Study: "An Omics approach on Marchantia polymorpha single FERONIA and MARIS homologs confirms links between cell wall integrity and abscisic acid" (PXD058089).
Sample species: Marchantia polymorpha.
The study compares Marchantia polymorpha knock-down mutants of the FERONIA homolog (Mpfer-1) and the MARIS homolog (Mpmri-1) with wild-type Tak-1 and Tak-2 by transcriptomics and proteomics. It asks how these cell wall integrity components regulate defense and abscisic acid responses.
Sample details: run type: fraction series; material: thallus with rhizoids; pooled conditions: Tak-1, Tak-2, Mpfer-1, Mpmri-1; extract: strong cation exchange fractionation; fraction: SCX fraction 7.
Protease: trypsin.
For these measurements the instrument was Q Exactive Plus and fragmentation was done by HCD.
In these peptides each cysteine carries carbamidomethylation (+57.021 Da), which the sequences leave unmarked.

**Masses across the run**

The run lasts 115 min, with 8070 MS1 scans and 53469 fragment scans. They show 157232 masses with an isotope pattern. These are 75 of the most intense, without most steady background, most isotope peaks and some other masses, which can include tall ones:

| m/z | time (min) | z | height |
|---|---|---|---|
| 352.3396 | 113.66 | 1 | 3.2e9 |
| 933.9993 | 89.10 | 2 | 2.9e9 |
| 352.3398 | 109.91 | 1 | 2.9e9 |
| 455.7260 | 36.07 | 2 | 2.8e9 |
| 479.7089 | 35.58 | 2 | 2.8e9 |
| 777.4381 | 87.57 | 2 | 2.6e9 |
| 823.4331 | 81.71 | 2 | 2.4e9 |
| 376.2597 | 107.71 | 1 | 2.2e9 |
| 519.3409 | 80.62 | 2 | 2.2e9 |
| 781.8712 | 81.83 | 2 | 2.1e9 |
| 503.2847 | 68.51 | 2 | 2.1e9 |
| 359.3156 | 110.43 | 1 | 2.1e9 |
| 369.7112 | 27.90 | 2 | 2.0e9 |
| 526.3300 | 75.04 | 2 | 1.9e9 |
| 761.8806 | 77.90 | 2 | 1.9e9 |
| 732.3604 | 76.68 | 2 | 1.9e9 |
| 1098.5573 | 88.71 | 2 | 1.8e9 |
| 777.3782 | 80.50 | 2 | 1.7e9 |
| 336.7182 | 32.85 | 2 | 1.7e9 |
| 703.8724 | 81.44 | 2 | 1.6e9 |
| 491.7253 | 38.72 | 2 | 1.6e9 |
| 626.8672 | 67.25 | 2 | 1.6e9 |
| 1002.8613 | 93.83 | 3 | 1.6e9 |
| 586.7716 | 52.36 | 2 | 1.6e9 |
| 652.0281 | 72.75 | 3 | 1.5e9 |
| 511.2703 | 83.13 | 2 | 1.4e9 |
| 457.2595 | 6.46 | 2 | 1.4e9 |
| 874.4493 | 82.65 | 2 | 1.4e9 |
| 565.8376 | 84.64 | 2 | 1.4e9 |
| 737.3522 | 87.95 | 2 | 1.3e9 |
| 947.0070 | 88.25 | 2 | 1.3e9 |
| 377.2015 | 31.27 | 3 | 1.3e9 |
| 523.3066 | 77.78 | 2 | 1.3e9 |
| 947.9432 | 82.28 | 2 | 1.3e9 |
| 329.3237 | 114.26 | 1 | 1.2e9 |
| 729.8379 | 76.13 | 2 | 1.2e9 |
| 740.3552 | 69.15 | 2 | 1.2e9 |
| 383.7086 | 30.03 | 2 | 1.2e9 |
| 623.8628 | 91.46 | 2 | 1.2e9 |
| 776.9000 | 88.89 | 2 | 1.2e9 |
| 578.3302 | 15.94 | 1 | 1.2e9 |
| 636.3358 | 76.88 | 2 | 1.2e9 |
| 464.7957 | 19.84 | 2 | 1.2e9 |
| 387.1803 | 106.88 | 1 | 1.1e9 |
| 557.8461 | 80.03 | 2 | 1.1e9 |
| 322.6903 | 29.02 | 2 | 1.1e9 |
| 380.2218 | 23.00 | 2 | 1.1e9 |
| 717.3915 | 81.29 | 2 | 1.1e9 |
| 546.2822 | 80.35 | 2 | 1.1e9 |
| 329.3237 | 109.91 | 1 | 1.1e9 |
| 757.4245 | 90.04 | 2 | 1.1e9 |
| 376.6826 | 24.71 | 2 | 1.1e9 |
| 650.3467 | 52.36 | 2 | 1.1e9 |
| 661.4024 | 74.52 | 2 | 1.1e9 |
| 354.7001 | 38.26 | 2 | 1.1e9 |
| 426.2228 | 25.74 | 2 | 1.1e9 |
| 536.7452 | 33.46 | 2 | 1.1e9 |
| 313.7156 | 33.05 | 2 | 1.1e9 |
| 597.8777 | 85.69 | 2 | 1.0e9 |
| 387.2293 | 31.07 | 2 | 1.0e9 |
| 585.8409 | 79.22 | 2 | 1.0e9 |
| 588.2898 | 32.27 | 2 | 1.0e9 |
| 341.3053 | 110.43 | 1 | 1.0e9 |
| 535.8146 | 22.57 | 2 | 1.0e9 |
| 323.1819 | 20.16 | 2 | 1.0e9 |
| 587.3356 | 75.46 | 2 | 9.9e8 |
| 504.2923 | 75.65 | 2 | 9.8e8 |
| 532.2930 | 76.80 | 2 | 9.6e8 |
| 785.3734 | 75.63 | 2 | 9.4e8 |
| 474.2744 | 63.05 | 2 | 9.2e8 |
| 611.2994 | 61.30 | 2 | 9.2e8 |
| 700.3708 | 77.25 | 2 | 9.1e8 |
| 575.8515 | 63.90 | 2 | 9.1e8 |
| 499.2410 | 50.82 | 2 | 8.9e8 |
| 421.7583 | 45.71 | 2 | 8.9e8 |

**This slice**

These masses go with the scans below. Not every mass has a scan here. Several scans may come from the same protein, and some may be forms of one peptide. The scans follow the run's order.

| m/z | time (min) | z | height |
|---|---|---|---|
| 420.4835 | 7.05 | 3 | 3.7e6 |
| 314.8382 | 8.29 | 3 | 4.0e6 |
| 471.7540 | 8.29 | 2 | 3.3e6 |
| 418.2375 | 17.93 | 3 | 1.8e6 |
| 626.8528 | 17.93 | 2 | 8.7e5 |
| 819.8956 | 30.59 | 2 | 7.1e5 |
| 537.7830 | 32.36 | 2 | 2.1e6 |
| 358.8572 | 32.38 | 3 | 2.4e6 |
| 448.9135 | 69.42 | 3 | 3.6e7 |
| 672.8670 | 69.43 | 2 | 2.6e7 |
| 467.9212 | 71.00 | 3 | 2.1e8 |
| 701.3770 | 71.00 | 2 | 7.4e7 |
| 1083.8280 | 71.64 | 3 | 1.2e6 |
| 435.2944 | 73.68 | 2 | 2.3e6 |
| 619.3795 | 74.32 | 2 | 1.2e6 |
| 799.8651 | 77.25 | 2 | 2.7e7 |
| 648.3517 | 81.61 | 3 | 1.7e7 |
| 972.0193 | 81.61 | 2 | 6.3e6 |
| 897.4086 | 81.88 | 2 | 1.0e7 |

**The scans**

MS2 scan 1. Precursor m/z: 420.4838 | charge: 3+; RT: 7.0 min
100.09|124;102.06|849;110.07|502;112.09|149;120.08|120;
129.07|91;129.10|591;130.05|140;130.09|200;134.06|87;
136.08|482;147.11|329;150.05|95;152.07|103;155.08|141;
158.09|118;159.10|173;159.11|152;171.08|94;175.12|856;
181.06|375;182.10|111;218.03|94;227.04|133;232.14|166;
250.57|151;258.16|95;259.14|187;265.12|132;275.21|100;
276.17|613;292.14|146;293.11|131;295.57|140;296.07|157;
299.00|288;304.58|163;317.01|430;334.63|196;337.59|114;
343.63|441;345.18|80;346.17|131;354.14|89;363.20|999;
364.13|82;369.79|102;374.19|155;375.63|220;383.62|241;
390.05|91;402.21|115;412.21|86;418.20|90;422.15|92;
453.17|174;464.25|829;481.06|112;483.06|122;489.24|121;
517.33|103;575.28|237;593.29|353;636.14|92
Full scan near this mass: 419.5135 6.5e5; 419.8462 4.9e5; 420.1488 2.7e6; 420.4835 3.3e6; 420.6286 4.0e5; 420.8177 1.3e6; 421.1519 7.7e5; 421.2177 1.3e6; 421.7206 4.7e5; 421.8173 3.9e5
Putative peptide: unassigned

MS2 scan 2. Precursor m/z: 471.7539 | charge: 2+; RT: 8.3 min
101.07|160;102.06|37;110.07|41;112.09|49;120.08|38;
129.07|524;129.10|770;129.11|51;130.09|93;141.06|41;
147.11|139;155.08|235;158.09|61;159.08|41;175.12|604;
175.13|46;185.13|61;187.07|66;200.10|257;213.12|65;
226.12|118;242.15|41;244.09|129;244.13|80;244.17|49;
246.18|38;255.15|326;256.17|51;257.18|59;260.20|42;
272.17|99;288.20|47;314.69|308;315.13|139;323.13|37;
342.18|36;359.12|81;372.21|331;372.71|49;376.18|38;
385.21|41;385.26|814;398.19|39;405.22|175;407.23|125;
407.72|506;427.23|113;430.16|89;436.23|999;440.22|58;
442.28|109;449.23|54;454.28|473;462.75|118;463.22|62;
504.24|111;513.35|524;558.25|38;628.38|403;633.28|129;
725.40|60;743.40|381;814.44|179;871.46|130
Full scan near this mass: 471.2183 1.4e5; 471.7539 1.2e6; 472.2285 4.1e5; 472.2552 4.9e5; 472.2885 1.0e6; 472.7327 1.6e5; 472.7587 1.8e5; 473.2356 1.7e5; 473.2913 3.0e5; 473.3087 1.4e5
Putative peptide: AGADDKPLR
Reliability: 99%
Protein: Protein MOR1 (AXG93_4273s1120, A0A176VEP1)
Annotated peaks: 101.07 = a2 | 112.09 = immonium R-NH3 | 129.07 = b2 | 158.09 = y1-NH3 | 159.08 = AD-CO internal | 175.12 = y1 | 187.07 = AD internal | 200.10 = b3 | 244.09 = GAD internal | 244.13 = DK internal | 257.18 = y4²⁺ | 288.20 = y2 | 314.69 = y5²⁺ | 315.13 = b4 | 359.12 = GADD internal | 372.21 = y6²⁺ | 385.26 = y3 | 407.72 = y7²⁺ | 427.23 = y8-H2O²⁺ | 430.16 = b5 | 436.23 = y8²⁺ | 462.75 = p-H2O²⁺ | 513.35 = y4 | 558.25 = b6 | 628.38 = y5 | 725.40 = y6-H2O | 743.40 = y6 | 814.44 = y7 | 871.46 = y8

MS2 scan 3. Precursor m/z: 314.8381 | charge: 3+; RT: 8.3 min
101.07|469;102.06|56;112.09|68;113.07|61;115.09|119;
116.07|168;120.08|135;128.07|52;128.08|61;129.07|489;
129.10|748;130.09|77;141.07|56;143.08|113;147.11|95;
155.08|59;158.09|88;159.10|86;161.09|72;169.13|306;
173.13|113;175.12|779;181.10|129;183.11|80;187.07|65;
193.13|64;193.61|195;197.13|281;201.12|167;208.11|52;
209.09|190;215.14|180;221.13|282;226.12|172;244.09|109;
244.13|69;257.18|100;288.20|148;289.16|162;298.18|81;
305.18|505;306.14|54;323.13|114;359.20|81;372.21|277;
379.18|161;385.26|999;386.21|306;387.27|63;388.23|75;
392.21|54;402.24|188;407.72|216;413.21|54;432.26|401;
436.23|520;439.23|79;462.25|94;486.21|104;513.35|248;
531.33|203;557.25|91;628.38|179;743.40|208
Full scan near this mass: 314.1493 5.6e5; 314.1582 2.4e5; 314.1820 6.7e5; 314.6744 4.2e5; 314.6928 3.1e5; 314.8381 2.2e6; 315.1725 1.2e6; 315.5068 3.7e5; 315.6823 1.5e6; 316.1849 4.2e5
The same neutral mass as scan 2, in a different charge state and at about the same time. Recurring here: that scan's y3, y4, y4²⁺, y5, y6, y6²⁺, y7²⁺ and y8²⁺.
Putative peptide: AGADDKPLR
Reliability: 99%
Protein: Protein MOR1 (AXG93_4273s1120, A0A176VEP1)
Annotated peaks: 101.07 = a2 | 112.09 = immonium R-NH3 | 129.07 = b2 | 158.09 = y1-NH3 | 175.12 = y1 | 193.13 = y3²⁺ | 244.09 = GAD internal | 257.18 = y4²⁺ | 288.20 = y2 | 372.21 = y6²⁺ | 385.26 = y3 | 407.72 = y7²⁺ | 436.23 = y8²⁺ | 513.35 = y4 | 628.38 = y5 | 743.40 = y6

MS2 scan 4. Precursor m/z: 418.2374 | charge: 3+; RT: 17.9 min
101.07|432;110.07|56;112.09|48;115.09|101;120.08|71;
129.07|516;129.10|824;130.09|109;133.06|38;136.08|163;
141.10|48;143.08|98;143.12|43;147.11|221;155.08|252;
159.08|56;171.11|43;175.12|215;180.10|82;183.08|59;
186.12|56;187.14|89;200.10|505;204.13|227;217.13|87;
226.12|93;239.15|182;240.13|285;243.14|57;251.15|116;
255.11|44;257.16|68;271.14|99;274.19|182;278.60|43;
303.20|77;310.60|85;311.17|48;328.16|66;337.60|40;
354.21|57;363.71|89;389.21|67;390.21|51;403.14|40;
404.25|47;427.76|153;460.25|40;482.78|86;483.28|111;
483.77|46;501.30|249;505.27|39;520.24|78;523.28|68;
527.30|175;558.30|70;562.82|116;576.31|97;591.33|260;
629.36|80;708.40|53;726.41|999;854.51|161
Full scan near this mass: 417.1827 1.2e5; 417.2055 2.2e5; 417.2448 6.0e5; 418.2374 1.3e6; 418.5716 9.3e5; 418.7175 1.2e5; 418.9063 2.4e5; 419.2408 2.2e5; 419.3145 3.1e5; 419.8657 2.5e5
Putative peptide: AGAAQKPGAPTVGK
Reliability: 99%
Protein: Protein MOR1 (AXG93_4273s1120, A0A176VEP1)
Annotated peaks: 101.07 = a2 | 115.09 = AA-CO internal | 129.07 = b2 | 129.10 = y1-H2O | 130.09 = y1-NH3 | 143.08 = AA internal | 147.11 = y1 | 155.08 = PG internal | 186.12 = y2-H2O | 200.10 = b3 | 204.13 = y2 | 226.12 = PGA internal | 243.14 = a4 | 251.15 = y5²⁺ | 257.16 = QK internal | 271.14 = b4 | 303.20 = y3 | 328.16 = GAAQ internal | 354.21 = QKP internal | 363.71 = y8²⁺ | 404.25 = y4 | 427.76 = y9²⁺ | 482.78 = y10-H2O²⁺ | 501.30 = y5 | 523.28 = PGAPTV internal | 527.30 = y11²⁺ | 562.82 = y12²⁺ | 591.33 = y13²⁺ | 629.36 = y7 | 708.40 = y8-H2O | 726.41 = y8 | 854.51 = y9

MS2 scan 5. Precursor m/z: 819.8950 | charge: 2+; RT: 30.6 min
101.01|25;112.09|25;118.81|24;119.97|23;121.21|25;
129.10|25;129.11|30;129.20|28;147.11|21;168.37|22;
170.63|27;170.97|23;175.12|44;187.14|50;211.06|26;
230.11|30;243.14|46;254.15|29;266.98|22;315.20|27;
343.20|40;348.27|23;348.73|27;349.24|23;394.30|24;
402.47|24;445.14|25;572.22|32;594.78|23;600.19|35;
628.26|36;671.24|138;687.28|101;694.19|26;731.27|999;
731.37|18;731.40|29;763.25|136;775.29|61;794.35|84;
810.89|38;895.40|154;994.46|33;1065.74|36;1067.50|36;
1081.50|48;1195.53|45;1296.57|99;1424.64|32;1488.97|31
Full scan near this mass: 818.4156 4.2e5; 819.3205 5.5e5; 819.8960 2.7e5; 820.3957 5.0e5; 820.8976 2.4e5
Putative peptide: ITGATNSVTGESSATDK
Reliability: 99%
Protein: Cyanobacterial aminoacyl-tRNA synthetase CAAD domain-containing protein (AXG93_1200s1470, A0A176WLM6)
Annotated peaks: 129.10 = y1-H2O | 147.11 = y1 | 187.14 = a2 | 230.11 = TGA internal | 254.15 = b3-H2O | 315.20 = a4 | 343.20 = b4 | 794.35 = y8 | 810.89 = p-H2O²⁺ | 895.40 = y9 | 994.46 = y10 | 1081.50 = y11 | 1195.53 = y12 | 1296.57 = y13 | 1424.64 = y15

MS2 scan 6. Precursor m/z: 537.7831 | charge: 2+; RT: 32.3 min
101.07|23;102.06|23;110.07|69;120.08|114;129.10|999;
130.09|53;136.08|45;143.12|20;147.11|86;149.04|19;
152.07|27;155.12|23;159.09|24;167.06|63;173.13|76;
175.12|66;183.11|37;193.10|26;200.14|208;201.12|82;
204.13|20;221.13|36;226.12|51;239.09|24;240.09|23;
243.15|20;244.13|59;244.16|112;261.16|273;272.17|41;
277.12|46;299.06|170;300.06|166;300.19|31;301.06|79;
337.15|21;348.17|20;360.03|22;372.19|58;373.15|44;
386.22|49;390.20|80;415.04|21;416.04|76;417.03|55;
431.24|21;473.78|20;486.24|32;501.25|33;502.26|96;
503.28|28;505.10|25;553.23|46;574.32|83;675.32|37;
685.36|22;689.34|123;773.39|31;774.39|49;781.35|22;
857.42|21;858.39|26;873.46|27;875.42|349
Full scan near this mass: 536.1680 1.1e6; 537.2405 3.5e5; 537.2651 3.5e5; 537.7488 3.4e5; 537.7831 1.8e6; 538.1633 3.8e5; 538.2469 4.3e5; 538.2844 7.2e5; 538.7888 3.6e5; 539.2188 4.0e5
Putative peptide: AKWDAIENK
Reliability: 99%
Protein: Cyanobacterial aminoacyl-tRNA synthetase CAAD domain-containing protein (AXG93_1200s1470, A0A176WLM6)
Annotated peaks: 102.06 = immonium E | 129.10 = y1-H2O | 130.09 = y1-NH3 | 147.11 = y1 | 159.09 = immonium W | 183.11 = b2-NH3 | 200.14 = b2 | 243.15 = y2-H2O | 244.13 = y2-NH3 | 261.16 = y2 | 372.19 = y3-H2O | 373.15 = WDA internal | 386.22 = b3 | 390.20 = y3 | 486.24 = WDAI internal | 501.25 = b4 | 502.26 = y8²⁺ | 503.28 = y4 | 574.32 = y5 | 689.34 = y6 | 858.39 = y7-NH3 | 875.42 = y7

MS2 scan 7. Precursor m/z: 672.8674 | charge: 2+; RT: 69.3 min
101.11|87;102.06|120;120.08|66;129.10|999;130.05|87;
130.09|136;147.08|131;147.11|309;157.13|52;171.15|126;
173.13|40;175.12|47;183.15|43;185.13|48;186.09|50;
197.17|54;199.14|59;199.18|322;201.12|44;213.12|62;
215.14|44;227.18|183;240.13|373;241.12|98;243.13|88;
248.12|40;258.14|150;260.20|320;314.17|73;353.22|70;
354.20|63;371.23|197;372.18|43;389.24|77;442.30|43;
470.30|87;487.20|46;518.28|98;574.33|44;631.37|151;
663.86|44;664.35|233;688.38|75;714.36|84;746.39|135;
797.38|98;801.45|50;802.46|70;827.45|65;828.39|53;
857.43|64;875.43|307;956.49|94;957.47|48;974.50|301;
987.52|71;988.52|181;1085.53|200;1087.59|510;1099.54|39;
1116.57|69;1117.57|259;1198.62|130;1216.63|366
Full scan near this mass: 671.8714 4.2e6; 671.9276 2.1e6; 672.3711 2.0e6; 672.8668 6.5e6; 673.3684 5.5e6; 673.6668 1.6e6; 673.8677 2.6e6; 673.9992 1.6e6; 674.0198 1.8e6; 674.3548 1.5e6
Putative peptide: KELVEDIEELK
Reliability: 99%
Protein: Cyanobacterial aminoacyl-tRNA synthetase CAAD domain-containing protein (AXG93_1200s1470, A0A176WLM6)
Annotated peaks: 101.11 = a1 | 102.06 = immonium E | 129.10 = y1-H2O | 130.09 = y1-NH3 | 147.11 = y1 | 215.14 = EL-CO internal | 240.13 = b2-H2O | 241.12 = b2-NH3 | 243.13 = EL internal | 258.14 = b2 | 260.20 = y2 | 353.22 = b3-H2O | 354.20 = b3-NH3 | 371.23 = b3 | 372.18 = IEE internal | 389.24 = y3 | 442.30 = a4 | 470.30 = b4 | 487.20 = EDIE internal | 518.28 = y4 | 631.37 = y5 | 663.86 = p-H2O²⁺ | 664.35 = p-NH3²⁺ | 714.36 = b6 | 746.39 = y6 | 827.45 = b7 | 857.43 = y7-H2O | 875.43 = y7 | 956.49 = b8 | 957.47 = y8-NH3 | 974.50 = y8 | 1085.53 = b9 | 1087.59 = y9 | 1198.62 = b10 | 1216.63 = y10

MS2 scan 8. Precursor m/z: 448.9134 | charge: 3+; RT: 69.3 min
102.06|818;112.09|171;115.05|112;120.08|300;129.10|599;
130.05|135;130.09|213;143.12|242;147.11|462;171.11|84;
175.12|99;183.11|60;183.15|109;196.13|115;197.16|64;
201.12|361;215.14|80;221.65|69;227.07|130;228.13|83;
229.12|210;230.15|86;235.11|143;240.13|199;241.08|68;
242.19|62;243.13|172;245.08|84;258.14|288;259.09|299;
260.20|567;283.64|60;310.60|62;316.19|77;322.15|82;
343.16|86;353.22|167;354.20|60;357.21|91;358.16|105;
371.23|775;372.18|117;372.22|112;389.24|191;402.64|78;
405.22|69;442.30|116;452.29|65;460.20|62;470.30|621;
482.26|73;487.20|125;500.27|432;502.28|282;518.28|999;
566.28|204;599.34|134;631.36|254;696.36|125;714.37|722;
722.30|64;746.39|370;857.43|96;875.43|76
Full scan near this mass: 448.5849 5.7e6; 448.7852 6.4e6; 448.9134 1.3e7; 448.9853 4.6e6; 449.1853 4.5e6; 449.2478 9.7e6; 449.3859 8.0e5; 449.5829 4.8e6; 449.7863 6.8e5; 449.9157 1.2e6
The same neutral mass as scan 7, in a different charge state and at about the same time. Recurring here: scan 7's b6, y1, y2, y3, y4, y5, y6 and y7.
Putative peptide: KELVEDIEELK
Reliability: 99%
Protein: Cyanobacterial aminoacyl-tRNA synthetase CAAD domain-containing protein (AXG93_1200s1470, A0A176WLM6)
Annotated peaks: 102.06 = immonium E | 129.10 = y1-H2O | 130.09 = y1-NH3 | 147.11 = y1 | 201.12 = VE-CO internal | 215.14 = EL-CO internal | 227.07 = ED-H2O internal | 229.12 = VE internal | 230.15 = a2 | 240.13 = b2-H2O | 241.08 = EE-H2O internal | 242.19 = y2-H2O | 243.13 = EL internal | 245.08 = ED internal | 258.14 = b2 | 259.09 = EE internal | 260.20 = y2 | 316.19 = y5²⁺ | 353.22 = b3-H2O | 354.20 = b3-NH3 | 358.16 = EDI internal | 371.23 = b3 | 389.24 = y3 | 405.22 = b7-H2O²⁺ | 442.30 = a4 | 452.29 = b4-H2O | 470.30 = b4 | 487.20 = EDIE internal | 500.27 = y4-H2O | 518.28 = y4 | 599.34 = b5 | 631.36 = y5 | 696.36 = b6-H2O | 714.37 = b6 | 746.39 = y6 | 857.43 = y7-H2O | 875.43 = y7

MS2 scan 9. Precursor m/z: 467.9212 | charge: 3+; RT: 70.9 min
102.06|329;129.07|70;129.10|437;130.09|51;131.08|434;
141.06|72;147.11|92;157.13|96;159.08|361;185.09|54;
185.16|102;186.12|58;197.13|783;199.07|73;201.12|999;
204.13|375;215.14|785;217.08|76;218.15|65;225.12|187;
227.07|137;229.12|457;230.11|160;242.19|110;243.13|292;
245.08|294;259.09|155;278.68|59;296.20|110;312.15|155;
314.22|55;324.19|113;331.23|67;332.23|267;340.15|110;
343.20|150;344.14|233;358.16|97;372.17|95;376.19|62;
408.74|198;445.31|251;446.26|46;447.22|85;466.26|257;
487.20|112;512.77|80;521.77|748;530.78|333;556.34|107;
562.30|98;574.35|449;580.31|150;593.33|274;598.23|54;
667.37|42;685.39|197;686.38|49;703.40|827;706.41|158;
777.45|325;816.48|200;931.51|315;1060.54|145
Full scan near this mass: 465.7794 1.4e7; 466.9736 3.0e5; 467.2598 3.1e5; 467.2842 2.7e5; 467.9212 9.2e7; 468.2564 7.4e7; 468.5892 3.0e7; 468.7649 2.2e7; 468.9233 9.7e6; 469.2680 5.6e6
Putative peptide: ELVEDIEELKGK
Reliability: 99%
Protein: Cyanobacterial aminoacyl-tRNA synthetase CAAD domain-containing protein (AXG93_1200s1470, A0A176WLM6)
Annotated peaks: 102.06 = a1 | 129.10 = y1-H2O | 130.09 = y1-NH3 | 147.11 = y1 | 186.12 = y2-H2O | 201.12 = VE-CO internal | 204.13 = y2 | 215.14 = a2 | 217.08 = ED-CO internal | 225.12 = b2-H2O | 227.07 = ED-H2O internal | 229.12 = VE internal | 242.19 = LK internal | 243.13 = b2 | 245.08 = ED internal | 259.09 = EE internal | 278.68 = y5-H2O²⁺ | 314.22 = y3-H2O | 324.19 = b3-H2O | 332.23 = y3 | 340.15 = EDI-H2O internal | 343.20 = y6-H2O²⁺ | 344.14 = VED internal | 358.16 = EDI internal | 372.17 = IEE internal | 408.74 = y7²⁺ | 445.31 = y4 | 466.26 = y8²⁺ | 487.20 = EDIE internal | 521.77 = y9-H2O²⁺ | 530.78 = y9²⁺ | 556.34 = y5-H2O | 574.35 = y5 | 580.31 = y10²⁺ | 685.39 = y6-H2O | 703.40 = y6 | 816.48 = y7 | 931.51 = y8 | 1060.54 = y9
Apparently also in the isolation window: SAAIFDLAK/2 at m/z 468.26, with 159.08 = b2 | 218.15 = y2 | 230.11 = b3 | 331.23 = y3 | 446.26 = y4 | 593.33 = y5 | 706.41 = y6 | 777.45 = y7

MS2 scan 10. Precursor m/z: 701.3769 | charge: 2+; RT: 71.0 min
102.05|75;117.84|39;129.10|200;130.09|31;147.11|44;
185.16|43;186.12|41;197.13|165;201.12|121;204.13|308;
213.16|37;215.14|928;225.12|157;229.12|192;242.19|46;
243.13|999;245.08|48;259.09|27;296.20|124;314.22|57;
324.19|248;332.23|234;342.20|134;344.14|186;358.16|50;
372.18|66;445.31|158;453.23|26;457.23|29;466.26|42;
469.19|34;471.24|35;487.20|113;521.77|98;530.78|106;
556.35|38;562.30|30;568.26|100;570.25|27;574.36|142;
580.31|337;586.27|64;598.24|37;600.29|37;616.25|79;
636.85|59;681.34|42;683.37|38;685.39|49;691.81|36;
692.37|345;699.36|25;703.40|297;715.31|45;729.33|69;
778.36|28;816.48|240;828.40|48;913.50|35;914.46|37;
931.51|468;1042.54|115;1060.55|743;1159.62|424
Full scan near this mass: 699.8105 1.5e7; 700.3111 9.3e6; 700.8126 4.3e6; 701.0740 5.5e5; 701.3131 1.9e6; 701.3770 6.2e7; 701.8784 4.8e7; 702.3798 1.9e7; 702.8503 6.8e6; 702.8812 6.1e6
Same neutral mass as scan 9, at another charge and at about the same time. Shared peaks include scan 9's y5, y6, y7, y8, y8²⁺, y9, y9²⁺ and y10²⁺.
Putative peptide: ELVEDIEELKGK
Reliability: 99%
Protein: Cyanobacterial aminoacyl-tRNA synthetase CAAD domain-containing protein (AXG93_1200s1470, A0A176WLM6)
Annotated peaks: 102.05 = a1 | 129.10 = y1-H2O | 130.09 = y1-NH3 | 147.11 = y1 | 185.16 = LV-CO internal | 186.12 = y2-H2O | 201.12 = VE-CO internal | 204.13 = y2 | 213.16 = LV internal | 215.14 = a2 | 225.12 = b2-H2O | 229.12 = VE internal | 242.19 = LK internal | 243.13 = b2 | 245.08 = ED internal | 259.09 = EE internal | 314.22 = y3-H2O | 324.19 = b3-H2O | 332.23 = y3 | 342.20 = b3 | 344.14 = VED internal | 358.16 = EDI internal | 372.18 = IEE internal | 445.31 = y4 | 453.23 = b4-H2O | 457.23 = LVED internal | 466.26 = y8²⁺ | 471.24 = b4 | 487.20 = EDIE internal | 521.77 = y9-H2O²⁺ | 530.78 = y9²⁺ | 556.35 = y5-H2O | 568.26 = b5-H2O | 574.36 = y5 | 580.31 = y10²⁺ | 586.27 = b5 | 636.85 = y11²⁺ | 681.34 = b6-H2O | 685.39 = y6-H2O | 692.37 = p-H2O²⁺ | 699.36 = b6 | 703.40 = y6 | 816.48 = y7 | 828.40 = b7 | 913.50 = y8-H2O | 931.51 = y8 | 1042.54 = y9-H2O | 1060.55 = y9 | 1159.62 = y10

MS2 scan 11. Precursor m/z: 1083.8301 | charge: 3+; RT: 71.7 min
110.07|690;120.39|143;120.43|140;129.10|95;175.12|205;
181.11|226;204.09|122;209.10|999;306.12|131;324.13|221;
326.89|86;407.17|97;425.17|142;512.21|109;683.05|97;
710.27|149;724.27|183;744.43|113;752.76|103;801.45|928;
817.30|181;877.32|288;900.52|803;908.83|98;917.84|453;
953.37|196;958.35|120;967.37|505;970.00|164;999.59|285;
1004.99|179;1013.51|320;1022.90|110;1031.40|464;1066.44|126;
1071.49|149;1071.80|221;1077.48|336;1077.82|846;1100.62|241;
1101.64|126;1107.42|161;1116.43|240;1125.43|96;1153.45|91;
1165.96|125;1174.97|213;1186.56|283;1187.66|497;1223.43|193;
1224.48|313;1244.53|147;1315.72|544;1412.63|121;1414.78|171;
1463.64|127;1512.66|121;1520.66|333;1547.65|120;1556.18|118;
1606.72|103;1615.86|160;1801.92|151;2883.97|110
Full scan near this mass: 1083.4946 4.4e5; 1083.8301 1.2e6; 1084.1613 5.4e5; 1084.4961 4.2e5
Putative peptide: HADTSSYDSSGDSHGESNVQSTVVGGTLNAIR isolated at M+1
Reliability: 99%
Protein: Protein MOR1 (AXG93_4273s1120, A0A176VEP1)
Annotated peaks: 110.07 = immonium H | 175.12 = y1 | 181.11 = a2 | 204.09 = b4-H2O²⁺ | 209.10 = b2 | 306.12 = b3-H2O | 324.13 = b3 | 407.17 = b4-H2O | 425.17 = b4 | 512.21 = b5 | 724.27 = b14²⁺ | 744.43 = y7 | 801.45 = y8 | 817.30 = b16²⁺ | 877.32 = b8 | 900.52 = y9 | 908.83 = b18-H2O²⁺ | 917.84 = b18²⁺ | 958.35 = b19-H2O²⁺ | 967.37 = b19²⁺ | 970.00 = y19²⁺ | 999.59 = y10 | 1004.99 = y20-NH3²⁺ | 1013.51 = y20²⁺ | 1022.90 = b20-NH3²⁺ | 1031.40 = b20²⁺ | 1077.48 = p-H2O³⁺ | 1077.82 = p-NH3³⁺ | 1100.62 = y11 | 1116.43 = b22-H2O²⁺ | 1125.43 = b22²⁺ | 1165.96 = b23-H2O²⁺ | 1174.97 = b23²⁺ | 1186.56 = y24²⁺ | 1187.66 = y12 | 1223.43 = b12 | 1224.48 = b24²⁺ | 1315.72 = y13 | 1412.63 = y28²⁺ | 1414.78 = y14 | 1520.66 = y30²⁺ | 1556.18 = y31²⁺ | 1615.86 = y16 | 1801.92 = y18

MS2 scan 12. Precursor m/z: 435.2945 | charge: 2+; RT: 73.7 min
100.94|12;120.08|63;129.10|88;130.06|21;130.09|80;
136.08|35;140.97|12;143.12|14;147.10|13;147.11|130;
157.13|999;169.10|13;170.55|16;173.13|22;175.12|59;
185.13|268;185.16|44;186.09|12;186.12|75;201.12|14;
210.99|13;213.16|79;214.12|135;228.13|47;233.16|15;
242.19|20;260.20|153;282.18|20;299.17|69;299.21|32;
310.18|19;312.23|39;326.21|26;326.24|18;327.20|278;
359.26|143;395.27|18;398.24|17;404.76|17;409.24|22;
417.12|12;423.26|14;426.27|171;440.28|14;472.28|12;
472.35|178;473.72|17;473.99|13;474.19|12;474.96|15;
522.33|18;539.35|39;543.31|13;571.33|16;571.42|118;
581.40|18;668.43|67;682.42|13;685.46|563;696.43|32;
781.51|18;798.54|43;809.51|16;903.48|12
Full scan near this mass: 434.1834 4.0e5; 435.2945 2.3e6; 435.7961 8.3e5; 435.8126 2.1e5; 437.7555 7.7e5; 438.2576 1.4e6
Putative peptide: ALNVLVLK
Reliability: 99%
Protein: Protein MOR1 (AXG93_4273s1120, A0A176VEP1)
Annotated peaks: 129.10 = y1-H2O | 130.09 = y1-NH3 | 147.11 = y1 | 157.13 = a2 | 185.13 = b2 | 185.16 = VL-CO internal | 186.12 = NV-CO internal | 213.16 = VL internal | 214.12 = NV internal | 228.13 = LN internal | 242.19 = y2-H2O | 260.20 = y2 | 299.17 = b3 | 312.23 = VLV internal | 326.24 = LVL internal | 327.20 = LNV internal | 359.26 = y3 | 398.24 = b4 | 426.27 = NVLV internal | 440.28 = LNVL internal | 472.35 = y4 | 571.42 = y5 | 668.43 = y6-NH3 | 685.46 = y6 | 781.51 = y7-NH3 | 798.54 = y7

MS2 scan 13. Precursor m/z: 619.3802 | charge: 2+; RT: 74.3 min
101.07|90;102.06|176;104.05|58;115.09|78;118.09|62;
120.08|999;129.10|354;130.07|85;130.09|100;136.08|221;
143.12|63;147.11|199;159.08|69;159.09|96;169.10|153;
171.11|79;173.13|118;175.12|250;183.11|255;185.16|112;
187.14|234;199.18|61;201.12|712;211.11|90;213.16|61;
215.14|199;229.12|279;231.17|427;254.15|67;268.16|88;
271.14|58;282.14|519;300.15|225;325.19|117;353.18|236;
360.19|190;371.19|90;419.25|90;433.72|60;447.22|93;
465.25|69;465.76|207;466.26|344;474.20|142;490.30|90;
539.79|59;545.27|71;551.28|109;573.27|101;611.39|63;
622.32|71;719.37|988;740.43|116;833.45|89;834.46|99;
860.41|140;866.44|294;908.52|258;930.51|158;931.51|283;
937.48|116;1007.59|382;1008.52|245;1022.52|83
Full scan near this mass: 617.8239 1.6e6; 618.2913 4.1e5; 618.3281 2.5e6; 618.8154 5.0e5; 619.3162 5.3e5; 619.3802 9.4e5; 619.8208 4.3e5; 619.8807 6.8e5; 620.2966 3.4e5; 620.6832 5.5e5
Putative peptide: LKNGVVEPAVLV
Reliability: 85%
Protein: Protein MOR1 (AXG93_4273s1120, A0A176VEP1)
Annotated peaks: 102.06 = immonium E | 118.09 = y1 | 213.16 = y2-H2O | 231.17 = y2 | 419.25 = b8²⁺ | 611.39 = b6 | 740.43 = b7 | 908.52 = b9 | 1007.59 = b10

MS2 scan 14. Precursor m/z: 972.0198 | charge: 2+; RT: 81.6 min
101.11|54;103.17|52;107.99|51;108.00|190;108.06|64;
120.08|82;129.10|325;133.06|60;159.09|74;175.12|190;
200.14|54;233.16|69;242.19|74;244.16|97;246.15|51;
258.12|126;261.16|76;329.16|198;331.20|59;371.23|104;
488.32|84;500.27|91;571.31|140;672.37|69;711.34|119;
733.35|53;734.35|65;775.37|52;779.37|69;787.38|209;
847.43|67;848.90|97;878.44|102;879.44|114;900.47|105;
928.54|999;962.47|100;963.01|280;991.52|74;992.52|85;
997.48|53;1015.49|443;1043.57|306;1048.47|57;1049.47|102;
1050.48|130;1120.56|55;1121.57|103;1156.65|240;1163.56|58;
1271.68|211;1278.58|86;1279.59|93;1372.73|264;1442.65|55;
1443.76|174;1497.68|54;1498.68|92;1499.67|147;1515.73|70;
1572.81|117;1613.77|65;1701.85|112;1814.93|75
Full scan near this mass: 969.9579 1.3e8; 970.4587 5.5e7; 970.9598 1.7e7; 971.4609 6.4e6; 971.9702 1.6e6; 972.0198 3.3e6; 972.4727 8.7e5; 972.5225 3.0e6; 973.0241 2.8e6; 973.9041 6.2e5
Putative peptide: KLEEATDLDPLTETLVR
Reliability: 99%
Protein: Protein MOR1 (AXG93_4273s1120, A0A176VEP1)
Annotated peaks: 101.11 = a1 | 175.12 = y1 | 242.19 = b2 | 371.23 = b3 | 488.32 = y4 | 500.27 = b4 | 571.31 = b5 | 787.38 = b7 | 900.47 = b8 | 928.54 = y8 | 963.01 = p-H2O²⁺ | 997.48 = b9-H2O | 1015.49 = b9 | 1043.57 = y9 | 1156.65 = y10 | 1271.68 = y11 | 1372.73 = y12 | 1443.76 = y13 | 1572.81 = y14 | 1701.85 = y15 | 1814.93 = y16

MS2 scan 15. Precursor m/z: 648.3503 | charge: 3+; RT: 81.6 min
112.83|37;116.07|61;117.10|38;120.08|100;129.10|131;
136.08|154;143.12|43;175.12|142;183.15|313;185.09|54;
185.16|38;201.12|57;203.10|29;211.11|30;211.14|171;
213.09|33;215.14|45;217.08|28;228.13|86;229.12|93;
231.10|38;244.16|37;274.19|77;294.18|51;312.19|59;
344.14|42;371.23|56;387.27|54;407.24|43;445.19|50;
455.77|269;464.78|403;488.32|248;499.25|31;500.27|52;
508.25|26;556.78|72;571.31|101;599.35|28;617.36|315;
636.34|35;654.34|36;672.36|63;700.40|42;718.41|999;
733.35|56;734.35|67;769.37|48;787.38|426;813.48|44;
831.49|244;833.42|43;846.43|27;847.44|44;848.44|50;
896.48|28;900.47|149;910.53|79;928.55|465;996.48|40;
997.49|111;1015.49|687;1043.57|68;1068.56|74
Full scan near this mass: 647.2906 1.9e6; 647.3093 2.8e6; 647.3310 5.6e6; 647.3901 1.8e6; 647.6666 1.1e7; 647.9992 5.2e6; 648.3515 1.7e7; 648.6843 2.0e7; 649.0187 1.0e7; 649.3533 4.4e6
The same neutral mass as scan 14, at another charge and at about the same time. Recurring here: that scan's b5, b7, b8, b9, y1, y4, y8 and y9.
Putative peptide: KLEEATDLDPLTETLVR
Reliability: 99%
Protein: Protein MOR1 (AXG93_4273s1120, A0A176VEP1)
Annotated peaks: 175.12 = y1 | 183.15 = PL-CO internal | 185.09 = DP-CO internal | 201.12 = DL-CO internal | 203.10 = TE-CO internal | 211.14 = PL internal | 213.09 = DP internal | 215.14 = LT internal | 217.08 = TD internal | 229.12 = DL internal | 231.10 = TE internal | 274.19 = y2 | 294.18 = PLT-H2O internal | 312.19 = PLT internal | 344.14 = DLD internal | 371.23 = b3 | 387.27 = y3 | 407.24 = y7-H2O²⁺ | 445.19 = TDLD internal | 455.77 = y8-H2O²⁺ | 464.78 = y8²⁺ | 488.32 = y4 | 499.25 = b9-H2O²⁺ | 500.27 = b4 | 508.25 = b9²⁺ | 556.78 = b10²⁺ | 571.31 = b5 | 599.35 = y5-H2O | 617.36 = y5 | 654.34 = b6-H2O | 672.36 = b6 | 700.40 = y6-H2O | 718.41 = y6 | 769.37 = b7-H2O | 787.38 = b7 | 813.48 = y7-H2O | 831.49 = y7 | 900.47 = b8 | 910.53 = y8-H2O | 928.55 = y8 | 997.49 = b9-H2O | 1015.49 = b9 | 1043.57 = y9

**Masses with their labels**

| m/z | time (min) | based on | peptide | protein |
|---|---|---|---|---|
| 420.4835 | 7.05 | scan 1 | unassigned | - |
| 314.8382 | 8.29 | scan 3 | AGADDKPLR | Protein MOR1 (A0A176VEP1) |
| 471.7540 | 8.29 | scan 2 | AGADDKPLR | Protein MOR1 (A0A176VEP1) |
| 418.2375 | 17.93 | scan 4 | AGAAQKPGAPTVGK | Protein MOR1 (A0A176VEP1) |
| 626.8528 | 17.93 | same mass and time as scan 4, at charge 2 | AGAAQKPGAPTVGK | Protein MOR1 (A0A176VEP1) |
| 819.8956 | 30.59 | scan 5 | ITGATNSVTGESSATDK | Cyanobacterial aminoacyl-tRNA synthetase CAAD domain-containing protein (A0A176WLM6) |
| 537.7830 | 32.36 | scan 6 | AKWDAIENK | Cyanobacterial aminoacyl-tRNA synthetase CAAD domain-containing protein (A0A176WLM6) |
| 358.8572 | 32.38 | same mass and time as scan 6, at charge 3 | AKWDAIENK | Cyanobacterial aminoacyl-tRNA synthetase CAAD domain-containing protein (A0A176WLM6) |
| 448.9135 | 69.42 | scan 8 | KELVEDIEELK | Cyanobacterial aminoacyl-tRNA synthetase CAAD domain-containing protein (A0A176WLM6) |
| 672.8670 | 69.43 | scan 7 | KELVEDIEELK | Cyanobacterial aminoacyl-tRNA synthetase CAAD domain-containing protein (A0A176WLM6) |
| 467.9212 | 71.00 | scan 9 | ELVEDIEELKGK | Cyanobacterial aminoacyl-tRNA synthetase CAAD domain-containing protein (A0A176WLM6) |
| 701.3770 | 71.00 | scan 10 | ELVEDIEELKGK | Cyanobacterial aminoacyl-tRNA synthetase CAAD domain-containing protein (A0A176WLM6) |
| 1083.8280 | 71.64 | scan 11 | HADTSSYDSSGDSHGESNVQSTVVGGTLNAIR isolated at M+1 | Protein MOR1 (A0A176VEP1) |
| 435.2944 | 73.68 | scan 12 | ALNVLVLK | Protein MOR1 (A0A176VEP1) |
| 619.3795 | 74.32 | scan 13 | LKNGVVEPAVLV | Protein MOR1 (A0A176VEP1) |
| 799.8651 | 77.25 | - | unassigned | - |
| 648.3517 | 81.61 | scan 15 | KLEEATDLDPLTETLVR | Protein MOR1 (A0A176VEP1) |
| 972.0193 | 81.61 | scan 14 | KLEEATDLDPLTETLVR | Protein MOR1 (A0A176VEP1) |
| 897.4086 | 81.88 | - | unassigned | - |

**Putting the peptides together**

- Scans 2, 3, 4, 11, 12, 13, 14 and 15: 6 peptides of Protein MOR1 (AXG93_4273s1120, A0A176VEP1). These scans cover residues 812-828, 1277-1290, 1772-1779, 1861-1869, 2090-2121 and 2184-2195 of its 2195 residues.
- Scans 5, 6, 7, 8, 9 and 10: 4 peptides of Cyanobacterial aminoacyl-tRNA synthetase CAAD domain-containing protein (AXG93_1200s1470, A0A176WLM6). These scans cover residues 156-164 and 221-250 of its 250 residues.